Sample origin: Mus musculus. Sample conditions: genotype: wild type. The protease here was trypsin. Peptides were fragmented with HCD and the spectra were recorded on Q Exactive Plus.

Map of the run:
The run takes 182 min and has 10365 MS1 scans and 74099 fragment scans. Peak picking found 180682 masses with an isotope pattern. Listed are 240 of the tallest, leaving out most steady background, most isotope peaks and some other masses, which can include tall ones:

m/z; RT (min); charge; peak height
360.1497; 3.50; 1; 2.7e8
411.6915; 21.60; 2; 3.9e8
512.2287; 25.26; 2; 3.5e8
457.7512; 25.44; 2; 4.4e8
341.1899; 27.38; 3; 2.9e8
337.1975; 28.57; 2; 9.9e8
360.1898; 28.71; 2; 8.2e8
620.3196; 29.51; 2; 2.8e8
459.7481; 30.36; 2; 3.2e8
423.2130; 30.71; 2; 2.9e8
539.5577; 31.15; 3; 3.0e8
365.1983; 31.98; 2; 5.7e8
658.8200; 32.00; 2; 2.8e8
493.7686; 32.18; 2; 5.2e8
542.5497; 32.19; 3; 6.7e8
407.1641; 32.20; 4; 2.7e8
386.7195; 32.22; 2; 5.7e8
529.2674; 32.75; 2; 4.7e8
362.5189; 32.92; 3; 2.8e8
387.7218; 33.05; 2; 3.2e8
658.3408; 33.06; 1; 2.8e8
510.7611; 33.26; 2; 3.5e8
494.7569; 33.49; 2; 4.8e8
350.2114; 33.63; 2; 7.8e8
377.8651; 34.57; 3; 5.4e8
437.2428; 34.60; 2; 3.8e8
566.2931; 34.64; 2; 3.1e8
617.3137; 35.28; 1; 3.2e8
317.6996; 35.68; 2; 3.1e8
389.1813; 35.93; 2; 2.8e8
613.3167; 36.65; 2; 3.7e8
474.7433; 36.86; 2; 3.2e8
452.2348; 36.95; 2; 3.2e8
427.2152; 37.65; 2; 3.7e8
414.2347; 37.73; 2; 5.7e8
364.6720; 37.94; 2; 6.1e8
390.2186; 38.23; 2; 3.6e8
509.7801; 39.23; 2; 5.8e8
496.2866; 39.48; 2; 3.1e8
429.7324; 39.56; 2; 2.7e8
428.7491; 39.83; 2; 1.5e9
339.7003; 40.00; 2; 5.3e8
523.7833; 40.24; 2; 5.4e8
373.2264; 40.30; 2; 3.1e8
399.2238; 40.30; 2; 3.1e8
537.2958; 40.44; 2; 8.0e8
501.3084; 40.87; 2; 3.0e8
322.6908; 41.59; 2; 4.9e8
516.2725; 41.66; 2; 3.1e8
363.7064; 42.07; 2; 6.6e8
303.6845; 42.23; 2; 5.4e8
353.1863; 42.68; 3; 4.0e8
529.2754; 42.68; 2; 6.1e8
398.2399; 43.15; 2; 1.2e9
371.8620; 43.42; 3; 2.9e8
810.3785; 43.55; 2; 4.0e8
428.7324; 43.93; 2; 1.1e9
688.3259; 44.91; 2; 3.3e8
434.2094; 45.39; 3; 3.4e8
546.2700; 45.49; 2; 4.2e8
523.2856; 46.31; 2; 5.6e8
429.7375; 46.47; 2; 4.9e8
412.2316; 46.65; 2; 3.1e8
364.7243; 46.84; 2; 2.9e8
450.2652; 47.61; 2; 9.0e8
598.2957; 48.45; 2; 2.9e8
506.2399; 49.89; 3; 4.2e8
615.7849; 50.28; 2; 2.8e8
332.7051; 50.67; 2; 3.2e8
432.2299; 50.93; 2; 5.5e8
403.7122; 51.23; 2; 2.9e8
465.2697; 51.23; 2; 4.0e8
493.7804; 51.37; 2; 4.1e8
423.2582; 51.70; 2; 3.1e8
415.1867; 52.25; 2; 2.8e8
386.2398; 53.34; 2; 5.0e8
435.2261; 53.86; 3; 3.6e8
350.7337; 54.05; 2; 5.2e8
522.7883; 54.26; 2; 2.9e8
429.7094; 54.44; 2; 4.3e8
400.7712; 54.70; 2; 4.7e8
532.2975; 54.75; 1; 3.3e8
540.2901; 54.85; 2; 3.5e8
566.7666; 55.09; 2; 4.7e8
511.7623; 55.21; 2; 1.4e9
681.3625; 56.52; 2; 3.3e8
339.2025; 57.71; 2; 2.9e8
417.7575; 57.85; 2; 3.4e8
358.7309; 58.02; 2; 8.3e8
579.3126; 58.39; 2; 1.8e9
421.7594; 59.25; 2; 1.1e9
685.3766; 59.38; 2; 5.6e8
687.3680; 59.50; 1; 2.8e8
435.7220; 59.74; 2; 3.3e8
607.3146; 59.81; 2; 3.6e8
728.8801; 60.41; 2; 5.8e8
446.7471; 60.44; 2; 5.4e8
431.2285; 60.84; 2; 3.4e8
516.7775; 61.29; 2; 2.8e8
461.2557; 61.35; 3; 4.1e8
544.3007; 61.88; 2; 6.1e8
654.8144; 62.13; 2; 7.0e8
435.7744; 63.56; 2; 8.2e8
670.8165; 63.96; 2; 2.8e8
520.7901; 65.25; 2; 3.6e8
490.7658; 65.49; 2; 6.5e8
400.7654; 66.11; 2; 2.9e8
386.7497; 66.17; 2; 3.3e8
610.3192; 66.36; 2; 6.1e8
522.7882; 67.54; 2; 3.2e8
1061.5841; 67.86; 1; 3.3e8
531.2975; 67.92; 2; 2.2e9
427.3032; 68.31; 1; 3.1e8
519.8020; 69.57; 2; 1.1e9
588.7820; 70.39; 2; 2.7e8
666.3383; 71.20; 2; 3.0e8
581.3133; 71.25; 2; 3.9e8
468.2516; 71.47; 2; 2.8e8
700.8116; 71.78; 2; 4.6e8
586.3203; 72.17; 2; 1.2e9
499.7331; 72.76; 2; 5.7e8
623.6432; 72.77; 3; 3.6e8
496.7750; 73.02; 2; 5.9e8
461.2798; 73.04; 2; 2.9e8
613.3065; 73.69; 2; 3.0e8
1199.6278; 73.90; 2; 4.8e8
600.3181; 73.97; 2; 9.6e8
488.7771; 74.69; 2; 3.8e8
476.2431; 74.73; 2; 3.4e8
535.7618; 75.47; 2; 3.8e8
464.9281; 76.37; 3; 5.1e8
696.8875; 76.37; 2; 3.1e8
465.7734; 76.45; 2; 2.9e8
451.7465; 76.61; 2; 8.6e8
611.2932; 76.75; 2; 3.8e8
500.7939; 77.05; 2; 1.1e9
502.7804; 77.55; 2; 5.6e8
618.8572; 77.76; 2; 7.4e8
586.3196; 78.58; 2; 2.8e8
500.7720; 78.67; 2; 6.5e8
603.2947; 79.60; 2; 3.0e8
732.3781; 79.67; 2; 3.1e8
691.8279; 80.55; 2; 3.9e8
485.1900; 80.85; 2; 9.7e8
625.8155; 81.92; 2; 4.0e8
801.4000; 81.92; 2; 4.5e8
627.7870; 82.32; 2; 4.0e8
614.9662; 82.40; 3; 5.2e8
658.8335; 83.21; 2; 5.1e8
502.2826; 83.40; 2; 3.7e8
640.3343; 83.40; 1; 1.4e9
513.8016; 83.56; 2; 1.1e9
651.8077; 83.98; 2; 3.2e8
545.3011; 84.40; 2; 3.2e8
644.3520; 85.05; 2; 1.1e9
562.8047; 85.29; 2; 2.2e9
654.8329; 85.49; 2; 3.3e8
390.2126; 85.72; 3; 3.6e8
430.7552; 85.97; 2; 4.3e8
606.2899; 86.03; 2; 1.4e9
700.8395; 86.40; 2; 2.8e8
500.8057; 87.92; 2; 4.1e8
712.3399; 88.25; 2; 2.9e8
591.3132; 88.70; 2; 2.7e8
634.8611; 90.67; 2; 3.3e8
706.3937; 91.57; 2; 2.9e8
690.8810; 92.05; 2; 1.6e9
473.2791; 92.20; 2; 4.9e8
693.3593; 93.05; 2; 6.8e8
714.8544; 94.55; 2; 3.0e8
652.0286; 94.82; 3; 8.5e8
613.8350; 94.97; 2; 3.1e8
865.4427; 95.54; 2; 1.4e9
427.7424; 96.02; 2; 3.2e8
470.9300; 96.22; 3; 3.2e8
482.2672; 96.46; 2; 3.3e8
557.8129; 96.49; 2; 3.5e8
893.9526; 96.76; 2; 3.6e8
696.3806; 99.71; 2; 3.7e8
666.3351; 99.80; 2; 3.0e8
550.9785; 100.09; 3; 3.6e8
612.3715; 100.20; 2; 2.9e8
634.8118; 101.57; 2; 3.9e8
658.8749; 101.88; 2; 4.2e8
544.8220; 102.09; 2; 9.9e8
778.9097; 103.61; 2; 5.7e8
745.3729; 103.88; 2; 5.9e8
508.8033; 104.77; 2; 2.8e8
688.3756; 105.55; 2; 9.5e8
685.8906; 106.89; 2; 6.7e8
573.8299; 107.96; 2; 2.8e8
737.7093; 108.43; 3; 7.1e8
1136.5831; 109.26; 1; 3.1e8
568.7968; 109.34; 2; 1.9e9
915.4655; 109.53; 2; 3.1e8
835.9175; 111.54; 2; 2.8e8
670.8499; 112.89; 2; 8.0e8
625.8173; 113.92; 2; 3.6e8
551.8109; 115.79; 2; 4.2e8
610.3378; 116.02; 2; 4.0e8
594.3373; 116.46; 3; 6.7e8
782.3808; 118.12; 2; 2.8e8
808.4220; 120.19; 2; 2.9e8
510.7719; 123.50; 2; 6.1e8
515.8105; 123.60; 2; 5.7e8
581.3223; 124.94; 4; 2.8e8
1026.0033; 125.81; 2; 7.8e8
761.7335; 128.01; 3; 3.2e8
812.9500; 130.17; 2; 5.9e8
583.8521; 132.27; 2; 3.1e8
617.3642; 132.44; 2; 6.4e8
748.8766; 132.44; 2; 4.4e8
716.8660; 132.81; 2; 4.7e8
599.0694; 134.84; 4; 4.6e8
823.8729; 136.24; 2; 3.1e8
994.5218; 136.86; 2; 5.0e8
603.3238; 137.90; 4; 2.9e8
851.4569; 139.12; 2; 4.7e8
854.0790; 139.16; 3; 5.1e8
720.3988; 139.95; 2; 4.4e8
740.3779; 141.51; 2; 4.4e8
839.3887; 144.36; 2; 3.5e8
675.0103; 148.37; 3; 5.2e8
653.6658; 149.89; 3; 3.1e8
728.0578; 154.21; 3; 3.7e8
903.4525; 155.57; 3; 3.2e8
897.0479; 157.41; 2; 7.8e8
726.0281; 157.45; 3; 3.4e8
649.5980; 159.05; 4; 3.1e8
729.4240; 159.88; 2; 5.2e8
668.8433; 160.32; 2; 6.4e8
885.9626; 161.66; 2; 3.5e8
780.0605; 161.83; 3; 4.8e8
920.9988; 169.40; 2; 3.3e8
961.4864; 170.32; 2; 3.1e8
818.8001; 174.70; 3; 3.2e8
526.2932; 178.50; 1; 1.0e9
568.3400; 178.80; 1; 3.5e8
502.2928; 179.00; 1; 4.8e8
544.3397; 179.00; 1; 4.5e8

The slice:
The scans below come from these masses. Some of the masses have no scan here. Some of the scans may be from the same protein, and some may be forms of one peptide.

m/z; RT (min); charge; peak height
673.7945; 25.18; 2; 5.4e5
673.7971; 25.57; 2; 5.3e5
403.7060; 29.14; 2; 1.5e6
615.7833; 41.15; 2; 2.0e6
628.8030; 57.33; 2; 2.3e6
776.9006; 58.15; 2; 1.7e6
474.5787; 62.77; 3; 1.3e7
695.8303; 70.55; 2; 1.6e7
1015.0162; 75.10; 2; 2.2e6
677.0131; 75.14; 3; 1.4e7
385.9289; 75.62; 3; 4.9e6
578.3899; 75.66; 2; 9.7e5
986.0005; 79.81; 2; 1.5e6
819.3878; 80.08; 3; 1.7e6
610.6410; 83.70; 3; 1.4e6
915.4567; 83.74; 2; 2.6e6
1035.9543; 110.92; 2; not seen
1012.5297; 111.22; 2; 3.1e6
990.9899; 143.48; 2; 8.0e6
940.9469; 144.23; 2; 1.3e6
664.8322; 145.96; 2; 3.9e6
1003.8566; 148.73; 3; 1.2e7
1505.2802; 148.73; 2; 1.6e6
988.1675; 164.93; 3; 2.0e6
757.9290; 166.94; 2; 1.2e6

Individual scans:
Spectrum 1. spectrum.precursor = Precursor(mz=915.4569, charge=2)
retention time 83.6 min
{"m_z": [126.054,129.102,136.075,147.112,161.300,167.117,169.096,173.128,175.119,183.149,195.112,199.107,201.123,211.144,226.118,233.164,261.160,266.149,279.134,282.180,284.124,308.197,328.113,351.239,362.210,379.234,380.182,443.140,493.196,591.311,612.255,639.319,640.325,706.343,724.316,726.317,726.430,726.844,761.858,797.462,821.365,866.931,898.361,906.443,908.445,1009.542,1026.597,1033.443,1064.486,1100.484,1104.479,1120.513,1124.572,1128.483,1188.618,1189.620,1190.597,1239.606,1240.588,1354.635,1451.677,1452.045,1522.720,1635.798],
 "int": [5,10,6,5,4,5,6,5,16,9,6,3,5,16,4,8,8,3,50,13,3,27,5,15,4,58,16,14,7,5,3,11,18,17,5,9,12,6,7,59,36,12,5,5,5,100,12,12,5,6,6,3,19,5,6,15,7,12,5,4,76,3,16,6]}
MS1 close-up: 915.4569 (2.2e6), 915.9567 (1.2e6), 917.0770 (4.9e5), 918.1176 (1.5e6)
Ions assigned:
y1	175.12
y7	726.43
y8	797.46
y10	1009.54
y11	1124.57
y12	1239.61
y13	1354.64
y14	1451.68
y15	1522.72
y15++	761.86
y16	1635.80
y17++	866.93
b2	195.11
b3	308.20
b4	379.23
b6	591.31
b7	706.34
b8	821.37
b10	1033.44
b11	1104.48
a2	167.12
a4	351.24
p-H2O++	906.44
internal AP	169.10
internal PL-CO	183.15
internal PL	211.14
internal PLA	282.18
internal APD	284.12
internal PDD	328.11
internal PDDD	443.14
First choice: PPLAPDDDPDAPAAQLAR [high, 99%]
From: ProSAAS (Pcsk1n, Q9QXV0)

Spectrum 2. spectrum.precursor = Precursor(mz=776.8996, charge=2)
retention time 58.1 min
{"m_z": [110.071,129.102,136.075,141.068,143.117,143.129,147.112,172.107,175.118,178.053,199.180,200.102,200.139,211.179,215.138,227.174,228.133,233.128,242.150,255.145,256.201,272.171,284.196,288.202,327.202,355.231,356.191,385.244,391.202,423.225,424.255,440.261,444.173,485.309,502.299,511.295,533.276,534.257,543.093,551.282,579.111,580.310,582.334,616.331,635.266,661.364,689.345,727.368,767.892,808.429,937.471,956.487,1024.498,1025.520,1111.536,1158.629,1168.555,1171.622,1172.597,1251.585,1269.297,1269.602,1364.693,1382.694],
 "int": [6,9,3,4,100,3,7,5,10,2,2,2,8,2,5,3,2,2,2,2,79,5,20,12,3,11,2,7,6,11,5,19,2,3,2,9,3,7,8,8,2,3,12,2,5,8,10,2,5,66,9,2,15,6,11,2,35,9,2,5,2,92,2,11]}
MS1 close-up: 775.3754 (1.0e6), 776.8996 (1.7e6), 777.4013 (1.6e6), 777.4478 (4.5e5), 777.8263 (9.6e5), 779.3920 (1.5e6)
Ions assigned:
y1	175.12
y2	272.17
y4	440.26
y5	511.30
y6	582.33
y7++	356.19
y8	808.43
y9	937.47
y10	1024.50
y11	1111.54
y12	1168.56
y13	1269.60
y14	1382.69
b2	284.20
b3	385.24
b6	616.33
y2-NH3	255.15
y13-H2O	1251.59
b4-H2O	424.26
a1	143.12
a2	256.20
p-H2O++	767.89
internal LT	215.14
First choice: [Carbamidomethyl]-ILTGSSEPEAAPAPR [medium, 80%]
From: ProSAAS (Pcsk1n, Q9QXV0), if the peptide is right

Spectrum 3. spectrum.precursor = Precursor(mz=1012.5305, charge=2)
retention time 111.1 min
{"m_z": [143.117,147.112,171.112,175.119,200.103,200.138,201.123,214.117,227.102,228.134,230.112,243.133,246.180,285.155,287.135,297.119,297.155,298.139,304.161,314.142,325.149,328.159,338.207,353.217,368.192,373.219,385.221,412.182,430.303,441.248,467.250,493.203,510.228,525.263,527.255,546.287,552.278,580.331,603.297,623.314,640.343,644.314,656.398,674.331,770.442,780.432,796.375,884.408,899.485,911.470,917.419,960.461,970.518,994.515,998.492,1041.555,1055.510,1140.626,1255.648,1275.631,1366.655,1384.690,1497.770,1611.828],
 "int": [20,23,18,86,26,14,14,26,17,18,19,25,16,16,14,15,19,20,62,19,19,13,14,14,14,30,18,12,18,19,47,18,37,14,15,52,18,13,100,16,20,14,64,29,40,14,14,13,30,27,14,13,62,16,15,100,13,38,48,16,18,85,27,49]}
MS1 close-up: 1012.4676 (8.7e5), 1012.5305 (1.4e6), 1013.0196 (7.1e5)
Ions assigned:
y1	147.11
y2	246.18
y4	430.30
y6	656.40
y7	770.44
y8	899.49
y9	970.52
y10	1041.56
y11	1140.63
y12	1255.65
y13	1384.69
y14	1497.77
y15	1611.83
b2	200.10
b4	314.14
b6	527.26
b7	640.34
b9	884.41
b4-NH3	297.12
b6-NH3	510.23
b7-NH3	623.31
internal VA-CO	143.12
internal VA	171.11
internal NI-CO	200.14
internal VN	214.12
internal PE	227.10
internal NI	228.13
internal IE	243.13
internal PEA	298.14
internal GGVN	328.16
internal AENP	412.18
First choice: AQGGVNIEDVAAENPEAIVK [fairly high, 90%]
From: Succinate--CoA ligase [ADP-forming] subunit beta, mitochondrial (Sucla2, Q9Z2I9)

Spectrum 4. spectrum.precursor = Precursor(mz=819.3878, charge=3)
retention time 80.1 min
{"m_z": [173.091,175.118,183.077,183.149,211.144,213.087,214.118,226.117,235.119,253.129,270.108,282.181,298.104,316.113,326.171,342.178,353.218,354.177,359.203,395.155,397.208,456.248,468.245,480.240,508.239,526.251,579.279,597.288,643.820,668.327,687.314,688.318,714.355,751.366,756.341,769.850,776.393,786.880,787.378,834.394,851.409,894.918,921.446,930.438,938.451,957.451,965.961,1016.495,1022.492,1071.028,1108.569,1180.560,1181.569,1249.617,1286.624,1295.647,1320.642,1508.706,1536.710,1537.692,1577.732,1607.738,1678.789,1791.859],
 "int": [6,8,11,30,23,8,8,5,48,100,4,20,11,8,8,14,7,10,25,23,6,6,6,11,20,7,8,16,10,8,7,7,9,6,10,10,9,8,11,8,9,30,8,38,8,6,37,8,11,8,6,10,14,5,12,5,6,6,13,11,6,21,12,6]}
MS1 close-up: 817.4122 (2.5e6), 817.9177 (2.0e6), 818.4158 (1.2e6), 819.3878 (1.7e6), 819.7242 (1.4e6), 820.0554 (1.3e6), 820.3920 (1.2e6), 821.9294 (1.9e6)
Ions assigned:
y2	253.13
y3	354.18
y7	776.39
y11	1286.62
y11++	643.82
y13++	751.37
y14++	786.88
y15++	851.41
y16++	894.92
y17++	930.44
y18++	965.96
y19++	1022.49
y20++	1071.03
y20+++	714.36
b3	316.11
b5	526.25
b6	597.29
b7	668.33
y2-H2O	235.12
y18-NH3++	957.45
b2-H2O	183.08
b3-H2O	298.10
b4-H2O	395.16
b5-H2O	508.24
b6-H2O	579.28
a2	173.09
internal PL-CO	183.15
internal PL	211.14
internal DP	213.09
internal QP	226.12
internal PLA	282.18
internal DPL	326.17
internal PLAA	353.22
internal ADPL	397.21
y14++ M+1	787.38
First choice: EADPLAASEASQPRPC[Carbamidomethyl]PPEVTPH [high, 99%]
From: Phosphatidylinositol 4-kinase alpha (Pi4ka, E9Q3L2)

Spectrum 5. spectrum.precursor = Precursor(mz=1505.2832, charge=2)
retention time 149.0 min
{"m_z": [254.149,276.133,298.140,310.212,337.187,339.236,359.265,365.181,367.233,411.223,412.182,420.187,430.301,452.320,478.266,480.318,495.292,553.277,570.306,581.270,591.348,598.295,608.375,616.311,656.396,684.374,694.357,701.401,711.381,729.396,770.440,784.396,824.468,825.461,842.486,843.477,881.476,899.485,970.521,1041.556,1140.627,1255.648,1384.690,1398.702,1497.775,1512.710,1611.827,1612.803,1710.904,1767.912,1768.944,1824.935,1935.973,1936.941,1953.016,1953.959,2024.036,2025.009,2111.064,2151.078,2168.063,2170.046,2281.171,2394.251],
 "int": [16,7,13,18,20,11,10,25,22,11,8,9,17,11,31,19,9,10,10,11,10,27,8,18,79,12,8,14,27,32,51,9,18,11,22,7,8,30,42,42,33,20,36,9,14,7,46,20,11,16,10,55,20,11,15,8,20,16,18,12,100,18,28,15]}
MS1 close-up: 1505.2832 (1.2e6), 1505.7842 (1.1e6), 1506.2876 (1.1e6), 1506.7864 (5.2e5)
Against scan 3, the neutral mass is about 985.51 Da heavier. The peaks in common include scan 3's y7, y9, y10, y11, y12, y13, y14 and y15.
Ions assigned:
y3	359.27
y4	430.30
y6	656.40
y7	770.44
y9	970.52
y10	1041.56
y11	1140.63
y12	1255.65
y13	1384.69
y14	1497.78
y15	1611.83
y16	1710.90
y17	1767.91
y18	1824.94
y19	1953.02
y20	2024.04
y22	2168.06
y23	2281.17
y24	2394.25
b4	420.19
b6	616.31
b7	729.40
b8	842.49
b9	899.49
b22	2111.06
y19-NH3	1935.97
y22-NH3	2151.08
b6-H2O	598.30
b7-H2O	711.38
b8-H2O	824.47
b8-NH3	825.46
b9-H2O	881.48
a7	701.40
internal GPV	254.15
internal FQ	276.13
internal PEA	298.14
internal PVL	310.21
internal GPVL	367.23
internal PEAI	411.22
internal AENP	412.18
internal PVLIG	480.32
First choice: SFQGPVLIGSAQGGVNIEDVAAENPEAIVK [high, 99%]
From: Succinate--CoA ligase [ADP-forming] subunit beta, mitochondrial (Sucla2, Q9Z2I9)

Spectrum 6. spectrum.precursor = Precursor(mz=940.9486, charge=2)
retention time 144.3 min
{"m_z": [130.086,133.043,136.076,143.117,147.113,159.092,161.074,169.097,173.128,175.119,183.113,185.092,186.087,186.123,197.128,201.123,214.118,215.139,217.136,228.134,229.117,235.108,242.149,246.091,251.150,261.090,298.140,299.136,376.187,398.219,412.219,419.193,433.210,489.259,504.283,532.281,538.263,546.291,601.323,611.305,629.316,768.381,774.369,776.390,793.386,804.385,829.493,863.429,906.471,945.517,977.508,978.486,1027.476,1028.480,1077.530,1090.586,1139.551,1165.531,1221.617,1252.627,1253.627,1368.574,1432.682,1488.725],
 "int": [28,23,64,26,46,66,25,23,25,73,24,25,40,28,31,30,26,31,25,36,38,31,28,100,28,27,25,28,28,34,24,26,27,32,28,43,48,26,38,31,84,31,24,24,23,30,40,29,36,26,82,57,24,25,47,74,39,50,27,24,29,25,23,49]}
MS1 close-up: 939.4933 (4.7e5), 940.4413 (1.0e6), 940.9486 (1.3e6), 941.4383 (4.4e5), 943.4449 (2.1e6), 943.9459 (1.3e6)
Ions assigned:
y1	147.11
y7	776.39
y8	863.43
y10	1077.53
y14	1488.73
b2	246.09
b7	804.39
y1-NH3	130.09
a1	161.07
First choice: [Carbamidomethyl]-MGFPSNIVDSAAENMIK [low, 40%]
From: Succinate--CoA ligase [ADP-forming] subunit beta, mitochondrial (Sucla2, Q9Z2I9), if the peptide is right

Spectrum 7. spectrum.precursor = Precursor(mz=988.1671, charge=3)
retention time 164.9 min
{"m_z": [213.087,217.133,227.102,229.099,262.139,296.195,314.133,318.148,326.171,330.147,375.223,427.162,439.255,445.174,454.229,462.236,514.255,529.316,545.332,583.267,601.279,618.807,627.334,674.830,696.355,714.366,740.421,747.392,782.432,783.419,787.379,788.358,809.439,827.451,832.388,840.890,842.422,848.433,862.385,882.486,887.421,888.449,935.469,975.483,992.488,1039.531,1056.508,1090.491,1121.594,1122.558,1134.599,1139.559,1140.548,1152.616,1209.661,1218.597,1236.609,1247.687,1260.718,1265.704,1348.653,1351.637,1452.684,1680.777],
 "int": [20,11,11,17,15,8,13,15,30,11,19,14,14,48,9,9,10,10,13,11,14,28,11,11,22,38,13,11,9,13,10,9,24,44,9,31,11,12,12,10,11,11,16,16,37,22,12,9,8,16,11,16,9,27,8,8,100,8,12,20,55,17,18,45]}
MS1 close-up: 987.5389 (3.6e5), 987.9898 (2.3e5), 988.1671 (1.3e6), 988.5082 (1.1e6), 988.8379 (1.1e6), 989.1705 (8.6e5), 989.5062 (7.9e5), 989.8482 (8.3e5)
Ions assigned:
y2	262.14
y3	375.22
y5	545.33
y7	747.39
y8	848.43
y9	935.47
y10	992.49
y11	1139.56
y12	1236.61
y12++	618.81
y13	1351.64
y14	1452.68
b6	601.28
b7	714.37
b8	827.45
b10	1039.53
b11	1152.62
b12	1265.70
y12-H2O	1218.60
b6-H2O	583.27
b7-H2O	696.36
b8-H2O	809.44
b11-H2O	1134.60
b12-H2O	1247.69
internal PD	213.09
internal PDT	314.13
internal LPD	326.17
internal LLPD	439.26
internal PDTSLL	627.33
First choice: SPDTSLLLPDLLPM[Oxidation]TDPFGSTSDAVIDK at M+1 [fairly high, 90%]

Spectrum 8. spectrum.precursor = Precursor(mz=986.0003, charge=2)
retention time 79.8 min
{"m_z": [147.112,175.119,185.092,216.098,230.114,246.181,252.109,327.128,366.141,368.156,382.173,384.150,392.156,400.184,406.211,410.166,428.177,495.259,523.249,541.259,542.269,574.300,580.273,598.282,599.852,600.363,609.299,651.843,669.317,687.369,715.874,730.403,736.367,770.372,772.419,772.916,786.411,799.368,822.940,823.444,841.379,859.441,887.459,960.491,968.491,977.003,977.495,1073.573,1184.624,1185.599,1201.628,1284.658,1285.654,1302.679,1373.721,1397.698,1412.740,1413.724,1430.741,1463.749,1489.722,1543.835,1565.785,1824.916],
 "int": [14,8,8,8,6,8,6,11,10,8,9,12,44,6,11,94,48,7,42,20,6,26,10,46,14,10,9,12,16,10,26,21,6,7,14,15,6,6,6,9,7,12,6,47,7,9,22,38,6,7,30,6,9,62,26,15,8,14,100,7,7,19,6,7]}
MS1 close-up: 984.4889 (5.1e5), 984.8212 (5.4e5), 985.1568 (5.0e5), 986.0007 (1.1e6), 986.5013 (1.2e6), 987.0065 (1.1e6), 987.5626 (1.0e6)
Ions assigned:
y1	147.11
y2	246.18
y3	406.21
y5	574.30
y6	730.40
y7	859.44
y8	960.49
y9	1073.57
y10	1201.63
y11	1302.68
y11++	651.84
y12	1373.72
y12++	687.37
y13	1430.74
y13++	715.87
y14	1543.84
y14++	772.42
y15++	822.94
b3	327.13
b4	428.18
b5	541.26
b6	598.28
b7	669.32
b8	770.37
b13	1397.70
b15	1565.79
y11-H2O	1284.66
y11-NH3	1285.65
y13-H2O	1412.74
y13-NH3	1413.72
b4-H2O	410.17
b5-H2O	523.25
b6-H2O	580.27
a4	400.18
p-H2O++	977.00
p-NH3++	977.50
internal NT	216.10
internal TQ	230.11
y14++ M+1	772.92
y15++ M+1	823.44
First choice: [Gln->pyro-Glu]-QNTTLGATQLTERPAC[Carbamidomethyl]VK [high, 99%]
From: Phosphatidylinositol 4-kinase alpha (Pi4ka, E9Q3L2)

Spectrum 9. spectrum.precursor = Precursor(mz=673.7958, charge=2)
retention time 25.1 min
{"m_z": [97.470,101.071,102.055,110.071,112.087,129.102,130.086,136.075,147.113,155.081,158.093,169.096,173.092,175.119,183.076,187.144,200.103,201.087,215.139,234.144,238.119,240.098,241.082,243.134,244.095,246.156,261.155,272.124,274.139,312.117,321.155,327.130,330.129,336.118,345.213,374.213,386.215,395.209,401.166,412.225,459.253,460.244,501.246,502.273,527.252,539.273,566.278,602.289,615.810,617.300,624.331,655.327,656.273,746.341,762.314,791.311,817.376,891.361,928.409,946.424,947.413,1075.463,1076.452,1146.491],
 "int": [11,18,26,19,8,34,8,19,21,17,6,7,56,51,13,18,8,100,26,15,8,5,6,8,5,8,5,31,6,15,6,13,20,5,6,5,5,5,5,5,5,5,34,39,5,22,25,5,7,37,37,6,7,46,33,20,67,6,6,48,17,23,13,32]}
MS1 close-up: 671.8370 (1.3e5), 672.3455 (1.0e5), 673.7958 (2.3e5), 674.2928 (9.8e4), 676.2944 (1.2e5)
Ions assigned:
y1	175.12
y2	246.16
y3	374.21
y4	502.27
y5	617.30
y6	746.34
y7	817.38
y8	946.42
y9	1075.46
y10	1146.49
b2	201.09
b3	272.12
b4	401.17
y1-NH3	158.09
y8-H2O	928.41
b2-H2O	183.08
a2	173.09
internal QA	200.10
internal DQ	244.10
internal EAQ[Deamidated]-H2O	312.12
internal EAQ[Deamidated]	330.13
imm. Q	101.07
imm. E	102.06
imm. R-NH3	112.09
First choice: AEAQ[Deamidated]EAEDQQAR [high, 99%]
From: ProSAAS (Pcsk1n, Q9QXV0)

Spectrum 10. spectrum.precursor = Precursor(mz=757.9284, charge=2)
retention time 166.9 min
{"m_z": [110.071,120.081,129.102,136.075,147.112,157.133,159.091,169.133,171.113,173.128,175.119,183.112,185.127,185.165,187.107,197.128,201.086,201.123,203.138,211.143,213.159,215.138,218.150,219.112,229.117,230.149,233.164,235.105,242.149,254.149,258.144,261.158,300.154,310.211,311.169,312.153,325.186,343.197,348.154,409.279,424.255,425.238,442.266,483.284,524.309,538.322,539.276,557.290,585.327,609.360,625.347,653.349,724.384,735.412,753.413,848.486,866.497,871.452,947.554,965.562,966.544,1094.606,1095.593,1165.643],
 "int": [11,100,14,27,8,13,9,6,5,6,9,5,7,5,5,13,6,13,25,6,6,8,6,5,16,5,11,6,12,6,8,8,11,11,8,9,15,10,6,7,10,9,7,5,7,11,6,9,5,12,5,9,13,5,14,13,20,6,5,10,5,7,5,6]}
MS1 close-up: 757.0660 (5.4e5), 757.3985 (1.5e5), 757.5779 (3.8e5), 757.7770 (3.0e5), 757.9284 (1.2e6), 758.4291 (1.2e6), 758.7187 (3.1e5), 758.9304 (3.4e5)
Ions assigned:
y2	203.14
b3	242.15
b4	343.20
b5	442.27
b6	557.29
b8	753.41
b9	866.50
b10	965.56
b11	1094.61
b12	1165.64
y2-H2O	185.13
b4-H2O	325.19
b5-H2O	424.26
b6-H2O	539.28
b9-H2O	848.49
b10-H2O	947.55
internal PV-CO	169.13
internal GL	171.11
internal TV-CO	173.13
internal TV-H2O	183.11
internal VI-CO	185.17
internal PV	197.13
internal EA	201.09
internal TV	201.12
internal VI	213.16
internal LT	215.14
internal AF	219.11
internal VE	229.12
internal FL-CO	233.16
internal FL	261.16
internal VEA	300.15
internal PVI	310.21
internal VDP	312.15
internal EAF	348.15
internal PVIV	409.28
internal DPVI	425.24
internal PVIVE	538.32
internal PVIVEA	609.36
imm. F	120.08
First choice: AGLTVDPVIVEAFLA [high, 99%]
From: Phosphatidylinositol 4-kinase alpha (Pi4ka, E9Q3L2)

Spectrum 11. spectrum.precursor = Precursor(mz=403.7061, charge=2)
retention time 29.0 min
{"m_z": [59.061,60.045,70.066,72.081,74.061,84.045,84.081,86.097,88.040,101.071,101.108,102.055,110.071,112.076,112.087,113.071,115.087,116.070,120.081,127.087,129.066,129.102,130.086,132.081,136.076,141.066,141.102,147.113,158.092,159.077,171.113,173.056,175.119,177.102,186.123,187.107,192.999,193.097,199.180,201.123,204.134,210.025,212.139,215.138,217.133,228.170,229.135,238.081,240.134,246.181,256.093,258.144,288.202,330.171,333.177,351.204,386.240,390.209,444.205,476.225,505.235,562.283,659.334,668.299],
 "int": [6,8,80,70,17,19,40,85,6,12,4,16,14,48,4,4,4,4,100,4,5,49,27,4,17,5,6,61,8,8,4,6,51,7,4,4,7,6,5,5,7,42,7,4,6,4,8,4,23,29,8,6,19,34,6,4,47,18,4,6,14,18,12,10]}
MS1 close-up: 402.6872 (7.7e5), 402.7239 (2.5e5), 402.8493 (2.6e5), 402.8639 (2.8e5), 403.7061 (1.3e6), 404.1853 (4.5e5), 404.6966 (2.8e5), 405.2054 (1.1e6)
Ions assigned:
y1	147.11
y3	333.18
y5	562.28
y6	659.33
y6++	330.17
y1-H2O	129.10
y1-NH3	130.09
y2-H2O	258.14
y4-NH3	444.21
a2	217.13
imm. P	70.07
imm. T	74.06
imm. E-H2O	84.05
imm. K-NH3	84.08
imm. Q	101.07
imm. K	101.11
imm. E	102.06
imm. F	120.08
First choice: FPTQGEK [fairly high, 90%]
From: Phosphatidylinositol 4-kinase alpha (Pi4ka, E9Q3L2)

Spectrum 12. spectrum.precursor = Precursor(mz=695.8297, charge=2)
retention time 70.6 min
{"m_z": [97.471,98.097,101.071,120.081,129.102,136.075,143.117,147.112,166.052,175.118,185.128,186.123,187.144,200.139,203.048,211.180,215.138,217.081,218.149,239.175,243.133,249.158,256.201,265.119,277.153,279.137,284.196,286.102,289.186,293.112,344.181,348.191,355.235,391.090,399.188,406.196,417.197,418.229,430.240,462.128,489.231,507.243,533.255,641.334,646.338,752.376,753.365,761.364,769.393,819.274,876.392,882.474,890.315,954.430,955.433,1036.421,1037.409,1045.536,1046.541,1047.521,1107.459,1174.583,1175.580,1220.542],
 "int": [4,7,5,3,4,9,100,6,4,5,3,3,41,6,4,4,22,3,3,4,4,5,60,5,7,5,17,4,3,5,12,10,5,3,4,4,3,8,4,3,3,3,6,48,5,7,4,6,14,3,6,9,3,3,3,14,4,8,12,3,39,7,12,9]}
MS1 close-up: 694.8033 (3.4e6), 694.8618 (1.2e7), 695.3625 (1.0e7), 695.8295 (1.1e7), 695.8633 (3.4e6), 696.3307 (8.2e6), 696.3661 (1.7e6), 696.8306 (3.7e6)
Ions assigned:
y1	147.11
y2	218.15
y3	289.19
y4	418.23
y5	533.26
y6	646.34
y7	761.36
y8	876.39
y9	1036.42
y10	1107.46
y11	1220.54
b2	284.20
b3	355.24
y1-H2O	129.10
y2-H2O	200.14
a1	143.12
a2	256.20
internal LA	185.13
internal C[Carbamidomethyl]DD	391.09
internal AC[Carbamidomethyl]DD	462.13
First choice: [Carbamidomethyl]-ILAC[Carbamidomethyl]DDLDEAAK [fairly high, 85%]
From: Succinate--CoA ligase [ADP-forming] subunit beta, mitochondrial (Sucla2, Q9Z2I9)

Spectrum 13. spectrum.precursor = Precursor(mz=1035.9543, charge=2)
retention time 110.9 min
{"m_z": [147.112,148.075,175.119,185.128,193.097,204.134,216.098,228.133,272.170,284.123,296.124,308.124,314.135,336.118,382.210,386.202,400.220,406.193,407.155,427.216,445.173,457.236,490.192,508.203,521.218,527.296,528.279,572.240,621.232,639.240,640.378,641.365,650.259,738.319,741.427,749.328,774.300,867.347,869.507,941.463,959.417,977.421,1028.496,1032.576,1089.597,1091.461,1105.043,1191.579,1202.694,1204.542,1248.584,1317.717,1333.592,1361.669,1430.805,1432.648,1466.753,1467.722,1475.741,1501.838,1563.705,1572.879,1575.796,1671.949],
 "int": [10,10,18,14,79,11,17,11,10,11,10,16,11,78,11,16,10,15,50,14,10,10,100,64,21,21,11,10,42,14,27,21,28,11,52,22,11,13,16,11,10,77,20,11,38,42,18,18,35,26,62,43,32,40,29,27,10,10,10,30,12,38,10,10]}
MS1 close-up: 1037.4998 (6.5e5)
Ions assigned:
y1	147.11
y2	204.13
y4	406.19
y5	521.22
y6	650.26
y7	749.33
y9	977.42
y10	1091.46
y11	1204.54
y12	1333.59
y13	1432.65
y14	1563.71
b2	336.12
b3	407.16
b4	508.20
b5	639.24
b6	738.32
b7	867.35
y9-H2O	959.42
b4-H2O	490.19
b5-H2O	621.23
a1	193.10
a2	308.12
internal IN	228.13
internal PMVED	572.24
First choice: [Carbamidomethyl]-YDATMVEINPMVEDSDGK [medium, 75%]
From: Succinate--CoA ligase [ADP-forming] subunit beta, mitochondrial (Sucla2, Q9Z2I9), if the peptide is right

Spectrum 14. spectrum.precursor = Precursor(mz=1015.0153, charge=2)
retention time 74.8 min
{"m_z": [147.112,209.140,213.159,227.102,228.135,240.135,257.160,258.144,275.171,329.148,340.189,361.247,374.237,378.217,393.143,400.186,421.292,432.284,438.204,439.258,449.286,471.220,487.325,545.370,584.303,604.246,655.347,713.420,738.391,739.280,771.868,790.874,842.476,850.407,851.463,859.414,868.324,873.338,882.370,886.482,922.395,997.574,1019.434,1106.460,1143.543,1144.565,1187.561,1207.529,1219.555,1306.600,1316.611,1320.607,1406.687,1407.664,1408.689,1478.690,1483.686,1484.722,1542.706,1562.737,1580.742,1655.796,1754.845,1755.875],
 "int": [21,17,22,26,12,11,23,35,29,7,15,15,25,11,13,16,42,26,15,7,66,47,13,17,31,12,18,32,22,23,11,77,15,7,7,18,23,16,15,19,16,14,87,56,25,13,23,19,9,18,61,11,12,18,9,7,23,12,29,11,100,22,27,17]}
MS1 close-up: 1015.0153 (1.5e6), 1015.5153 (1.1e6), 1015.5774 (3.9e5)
Ions assigned:
y1	147.11
y2	275.17
y3	374.24
y4	487.33
y6	713.42
y7	842.48
y10	1143.54
y13	1483.69
y14	1580.74
y14++	790.87
y15++	859.41
b2	213.16
b4	449.29
b8	886.48
b11	1187.56
b12	1316.61
b14	1542.71
b14++	771.87
b15	1655.80
b16	1754.85
y2-H2O	257.16
y2-NH3	258.14
y14-H2O	1562.74
y15-H2O++	850.41
a4	421.29
internal EP	227.10
internal VQ	228.14
internal PEL	340.19
internal PELV	439.26
First choice: VLVHPPQDGEDEPELVQK [high, 99%]
From: ATP-dependent Clp protease proteolytic subunit, mitochondrial (Clpp, O88696)

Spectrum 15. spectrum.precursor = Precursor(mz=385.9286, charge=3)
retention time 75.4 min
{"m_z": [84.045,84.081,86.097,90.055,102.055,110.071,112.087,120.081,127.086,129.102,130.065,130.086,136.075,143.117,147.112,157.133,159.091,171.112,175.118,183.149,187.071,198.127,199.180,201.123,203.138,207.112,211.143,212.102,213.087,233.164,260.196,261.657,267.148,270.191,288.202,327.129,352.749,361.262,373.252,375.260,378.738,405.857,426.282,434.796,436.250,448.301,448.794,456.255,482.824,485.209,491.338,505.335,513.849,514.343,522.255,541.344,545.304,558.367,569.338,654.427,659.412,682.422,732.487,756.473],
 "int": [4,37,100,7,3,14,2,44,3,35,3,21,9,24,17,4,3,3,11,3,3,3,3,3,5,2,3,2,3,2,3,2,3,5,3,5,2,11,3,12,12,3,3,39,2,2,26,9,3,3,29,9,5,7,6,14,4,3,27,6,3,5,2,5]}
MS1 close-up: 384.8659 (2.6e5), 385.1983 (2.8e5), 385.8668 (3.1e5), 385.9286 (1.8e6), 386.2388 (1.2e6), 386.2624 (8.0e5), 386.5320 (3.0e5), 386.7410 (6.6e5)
Ions assigned:
y1	147.11
y2	260.20
b2	270.19
b6++	375.26
b7++	448.79
b8++	505.34
y1-H2O	129.10
y1-NH3	130.09
y6-NH3	756.47
y6-NH3++	378.74
b2-NH3++	127.09
b6-NH3	732.49
imm. K-NH3	84.08
imm. L/I	86.10
imm. R-NH3	112.09
imm. F	120.08
First choice: RIIRPIFLK [high, 98%]
From: Receptor expression-enhancing protein (Reep5, G3X8R0)

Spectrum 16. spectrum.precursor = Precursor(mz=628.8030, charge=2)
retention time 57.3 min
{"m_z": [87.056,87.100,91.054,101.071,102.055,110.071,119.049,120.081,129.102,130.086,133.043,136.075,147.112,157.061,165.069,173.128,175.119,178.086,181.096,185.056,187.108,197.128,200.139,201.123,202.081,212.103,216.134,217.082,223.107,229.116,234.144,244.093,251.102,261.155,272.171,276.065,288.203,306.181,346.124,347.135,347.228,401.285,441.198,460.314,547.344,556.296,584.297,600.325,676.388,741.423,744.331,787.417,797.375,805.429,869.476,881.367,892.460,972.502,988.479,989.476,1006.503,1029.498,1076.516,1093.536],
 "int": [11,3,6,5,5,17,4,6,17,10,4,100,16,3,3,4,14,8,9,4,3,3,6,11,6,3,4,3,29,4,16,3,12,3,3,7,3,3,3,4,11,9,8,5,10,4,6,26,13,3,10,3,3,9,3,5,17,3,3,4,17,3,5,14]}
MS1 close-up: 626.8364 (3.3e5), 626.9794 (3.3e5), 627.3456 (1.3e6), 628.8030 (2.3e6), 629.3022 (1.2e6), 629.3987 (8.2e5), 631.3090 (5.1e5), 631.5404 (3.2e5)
Ions assigned:
y1	147.11
y2	234.14
y3	347.23
y4	460.31
y5	547.34
y6	676.39
y7	805.43
y8	892.46
y9	1006.50
y10	1093.54
b2	251.10
y1-H2O	129.10
y1-NH3	130.09
y2-H2O	216.13
y7-H2O	787.42
y9-NH3	989.48
y10-NH3	1076.52
b3-H2O	347.14
a2	223.11
internal SL-CO	173.13
internal SL	201.12
internal SN	202.08
internal SE	217.08
internal SEE	346.12
imm. N	87.06
imm. E	102.06
imm. Y	136.08
First choice: YSNSEESLLSK [high, 99%]
From: Phosphatidylinositol 4-kinase alpha (Pi4ka, E9Q3L2)

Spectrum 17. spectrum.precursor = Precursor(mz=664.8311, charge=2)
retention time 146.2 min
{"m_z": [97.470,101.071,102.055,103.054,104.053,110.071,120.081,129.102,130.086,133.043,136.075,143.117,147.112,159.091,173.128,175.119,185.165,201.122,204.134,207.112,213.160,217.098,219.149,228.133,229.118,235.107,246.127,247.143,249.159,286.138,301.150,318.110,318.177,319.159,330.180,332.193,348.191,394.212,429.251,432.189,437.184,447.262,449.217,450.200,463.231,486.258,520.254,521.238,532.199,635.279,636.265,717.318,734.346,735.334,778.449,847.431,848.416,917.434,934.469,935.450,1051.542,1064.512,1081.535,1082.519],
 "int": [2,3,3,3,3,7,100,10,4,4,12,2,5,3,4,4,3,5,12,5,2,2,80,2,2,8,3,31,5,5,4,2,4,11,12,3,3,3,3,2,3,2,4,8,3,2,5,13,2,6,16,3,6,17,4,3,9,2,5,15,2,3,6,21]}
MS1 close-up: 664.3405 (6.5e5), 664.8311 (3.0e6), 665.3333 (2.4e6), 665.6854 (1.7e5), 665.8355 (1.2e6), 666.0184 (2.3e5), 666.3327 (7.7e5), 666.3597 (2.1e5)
Ions assigned: nothing assigned
First choice: no confident match

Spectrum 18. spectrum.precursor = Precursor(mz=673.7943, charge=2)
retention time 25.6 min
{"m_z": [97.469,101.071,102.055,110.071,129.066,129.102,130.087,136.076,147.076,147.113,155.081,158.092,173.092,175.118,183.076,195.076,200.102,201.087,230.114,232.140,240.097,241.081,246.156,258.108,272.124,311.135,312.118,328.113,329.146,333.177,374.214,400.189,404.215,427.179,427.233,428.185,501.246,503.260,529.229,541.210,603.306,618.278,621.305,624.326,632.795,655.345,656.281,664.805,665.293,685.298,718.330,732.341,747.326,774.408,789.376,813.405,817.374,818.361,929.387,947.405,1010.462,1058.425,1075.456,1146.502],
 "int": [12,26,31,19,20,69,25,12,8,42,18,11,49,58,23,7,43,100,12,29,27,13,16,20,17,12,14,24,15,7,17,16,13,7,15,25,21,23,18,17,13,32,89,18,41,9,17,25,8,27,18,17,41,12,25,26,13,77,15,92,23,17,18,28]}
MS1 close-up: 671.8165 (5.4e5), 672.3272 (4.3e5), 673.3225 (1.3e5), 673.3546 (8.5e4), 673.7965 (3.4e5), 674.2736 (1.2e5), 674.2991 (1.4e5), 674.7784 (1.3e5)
The same precursor as scan 9. A modification may sit on another residue here, which would move the fragments between the two sites. Shared peaks include that scan's b2, b3, y1, y2, y3, y9 and y10.
Ions assigned:
y1	175.12
y2	246.16
y3	374.21
y4	503.26
y5	618.28
y6	747.33
y7	818.36
y8	947.41
y9	1075.46
y10	1146.50
b2	201.09
b3	272.12
b5	529.23
y1-NH3	158.09
y8-H2O	929.39
b2-H2O	183.08
a2	173.09
internal AQ	200.10
internal QE-CO	230.11
internal QE-H2O	240.10
internal QE	258.11
internal EAQ-H2O	311.14
internal EAQ	329.15
imm. Q	101.07
imm. E	102.06
First choice: AEAQEAEDQ[Deamidated]QAR [fairly high, 90%]; or AEAQEAEDQQ[Deamidated]AR [very low, 10%]
From: ProSAAS (Pcsk1n, Q9QXV0)

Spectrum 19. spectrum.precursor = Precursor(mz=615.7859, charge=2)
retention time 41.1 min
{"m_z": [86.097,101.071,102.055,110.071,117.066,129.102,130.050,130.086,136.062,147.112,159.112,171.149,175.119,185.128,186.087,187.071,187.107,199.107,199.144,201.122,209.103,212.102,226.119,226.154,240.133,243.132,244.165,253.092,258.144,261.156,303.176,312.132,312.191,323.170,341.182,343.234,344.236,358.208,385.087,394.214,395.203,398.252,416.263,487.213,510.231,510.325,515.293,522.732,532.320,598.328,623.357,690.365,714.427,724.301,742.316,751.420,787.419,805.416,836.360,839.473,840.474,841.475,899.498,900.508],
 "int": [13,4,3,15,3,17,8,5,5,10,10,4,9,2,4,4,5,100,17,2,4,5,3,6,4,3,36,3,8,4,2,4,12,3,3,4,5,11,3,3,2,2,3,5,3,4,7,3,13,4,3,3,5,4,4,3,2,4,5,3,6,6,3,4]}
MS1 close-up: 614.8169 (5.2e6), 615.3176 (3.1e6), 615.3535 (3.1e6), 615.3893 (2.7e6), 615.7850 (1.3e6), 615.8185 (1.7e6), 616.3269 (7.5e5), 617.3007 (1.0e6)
Ions assigned:
y1	147.11
y2	261.16
y3	358.21
y7	836.36
y8++	487.21
y9++	522.73
b2	187.11
b3	258.14
b4	395.20
b5	510.23
b7	742.32
y1-H2O	129.10
y1-NH3	130.09
y3-NH3	341.18
b3-H2O	240.13
b6-H2O++	312.13
b7-H2O	724.30
a2	159.11
imm. H	110.07
First choice: SVAHN[Deamidated]MTMPNK [high, 98%]
From: Gamma-aminobutyric acid receptor subunit alpha-1 (Gabra1, P62812) (or a close relative)

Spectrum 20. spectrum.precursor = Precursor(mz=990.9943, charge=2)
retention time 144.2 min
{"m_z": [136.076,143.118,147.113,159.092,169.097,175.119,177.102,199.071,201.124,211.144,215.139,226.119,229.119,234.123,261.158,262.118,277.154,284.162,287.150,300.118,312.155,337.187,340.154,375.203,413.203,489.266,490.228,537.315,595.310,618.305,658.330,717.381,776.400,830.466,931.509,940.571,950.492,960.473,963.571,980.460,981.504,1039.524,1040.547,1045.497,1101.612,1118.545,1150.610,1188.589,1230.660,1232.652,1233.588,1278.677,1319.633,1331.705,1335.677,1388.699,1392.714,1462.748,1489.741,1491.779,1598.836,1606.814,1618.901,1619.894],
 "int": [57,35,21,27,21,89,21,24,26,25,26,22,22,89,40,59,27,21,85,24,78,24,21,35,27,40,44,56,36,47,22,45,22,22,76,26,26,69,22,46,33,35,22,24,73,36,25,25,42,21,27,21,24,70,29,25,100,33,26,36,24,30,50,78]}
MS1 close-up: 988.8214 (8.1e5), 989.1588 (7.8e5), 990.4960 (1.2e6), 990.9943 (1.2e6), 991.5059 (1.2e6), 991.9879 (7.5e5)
Ions assigned:
y1	147.11
y5	595.31
y8	950.49
y10	1150.61
y12	1278.68
y13	1335.68
y14	1392.71
y15	1491.78
y16	1606.81
b2	262.12
b3	375.20
b4	490.23
y2-NH3	277.15
a2	234.12
First choice: NFLDVGGGATVQQVTEAFK [fairly high, 90%]
From: Succinate--CoA ligase [ADP-forming] subunit beta, mitochondrial (Sucla2, Q9Z2I9)

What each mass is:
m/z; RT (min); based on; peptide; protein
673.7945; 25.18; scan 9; AEAQ[Deamidated]EAEDQQAR; Pcsk1n
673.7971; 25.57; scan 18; AEAQEAEDQ[Deamidated]QAR (site uncertain); Pcsk1n
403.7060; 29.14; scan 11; FPTQGEK; Pi4ka
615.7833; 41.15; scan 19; SVAHN[Deamidated]MTMPNK; Gabra1 (or a close relative)
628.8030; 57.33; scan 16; YSNSEESLLSK; Pi4ka
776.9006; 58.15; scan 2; [Carbamidomethyl]-ILTGSSEPEAAPAPR (uncertain); Pcsk1n, if the peptide is right
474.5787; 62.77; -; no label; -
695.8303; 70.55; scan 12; [Carbamidomethyl]-ILAC[Carbamidomethyl]DDLDEAAK; Sucla2
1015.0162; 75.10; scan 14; VLVHPPQDGEDEPELVQK; Clpp
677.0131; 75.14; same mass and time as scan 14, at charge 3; VLVHPPQDGEDEPELVQK; Clpp
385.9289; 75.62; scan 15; RIIRPIFLK; Reep5
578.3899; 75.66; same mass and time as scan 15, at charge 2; RIIRPIFLK; Reep5
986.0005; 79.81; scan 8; [Gln->pyro-Glu]-QNTTLGATQLTERPAC[Carbamidomethyl]VK; Pi4ka
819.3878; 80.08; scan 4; EADPLAASEASQPRPC[Carbamidomethyl]PPEVTPH; Pi4ka
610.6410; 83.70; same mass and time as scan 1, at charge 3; PPLAPDDDPDAPAAQLAR; Pcsk1n
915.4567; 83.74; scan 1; PPLAPDDDPDAPAAQLAR; Pcsk1n
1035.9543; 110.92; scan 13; [Carbamidomethyl]-YDATMVEINPMVEDSDGK (uncertain); Sucla2, if the peptide is right
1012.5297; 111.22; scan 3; AQGGVNIEDVAAENPEAIVK; Sucla2
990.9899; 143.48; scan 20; NFLDVGGGATVQQVTEAFK; Sucla2
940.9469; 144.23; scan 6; [Carbamidomethyl]-MGFPSNIVDSAAENMIK (only a guess); Sucla2, if the peptide is right
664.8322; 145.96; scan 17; no label; -
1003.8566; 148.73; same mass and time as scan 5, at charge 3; SFQGPVLIGSAQGGVNIEDVAAENPEAIVK; Sucla2
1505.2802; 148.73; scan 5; SFQGPVLIGSAQGGVNIEDVAAENPEAIVK; Sucla2
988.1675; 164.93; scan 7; SPDTSLLLPDLLPM[Oxidation]TDPFGSTSDAVIDK at M+1; -
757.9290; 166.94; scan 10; AGLTVDPVIVEAFLA; Pi4ka

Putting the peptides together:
- Scans 1, 9 and 18: 2 peptides of ProSAAS (Pcsk1n, Q9QXV0). These scans cover residues 93-104 and 121-138 of its 258 residues. Scan 2 may belong here too.
- Scans 3, 5, 12 and 20: 4 peptides of Succinate--CoA ligase [ADP-forming] subunit beta, mitochondrial (Sucla2, Q9Z2I9). These scans cover residues 176-205, 344-362 and 427-438 of its 463 residues. Scans 6 and 13 may belong here too.
- Scans 4, 8, 10, 11 and 16: 5 peptides of Phosphatidylinositol 4-kinase alpha (Pi4ka, E9Q3L2). These scans cover residues 200-210, 582-596, 1119-1136, 1276-1298 and 1395-1401 of its 2105 residues.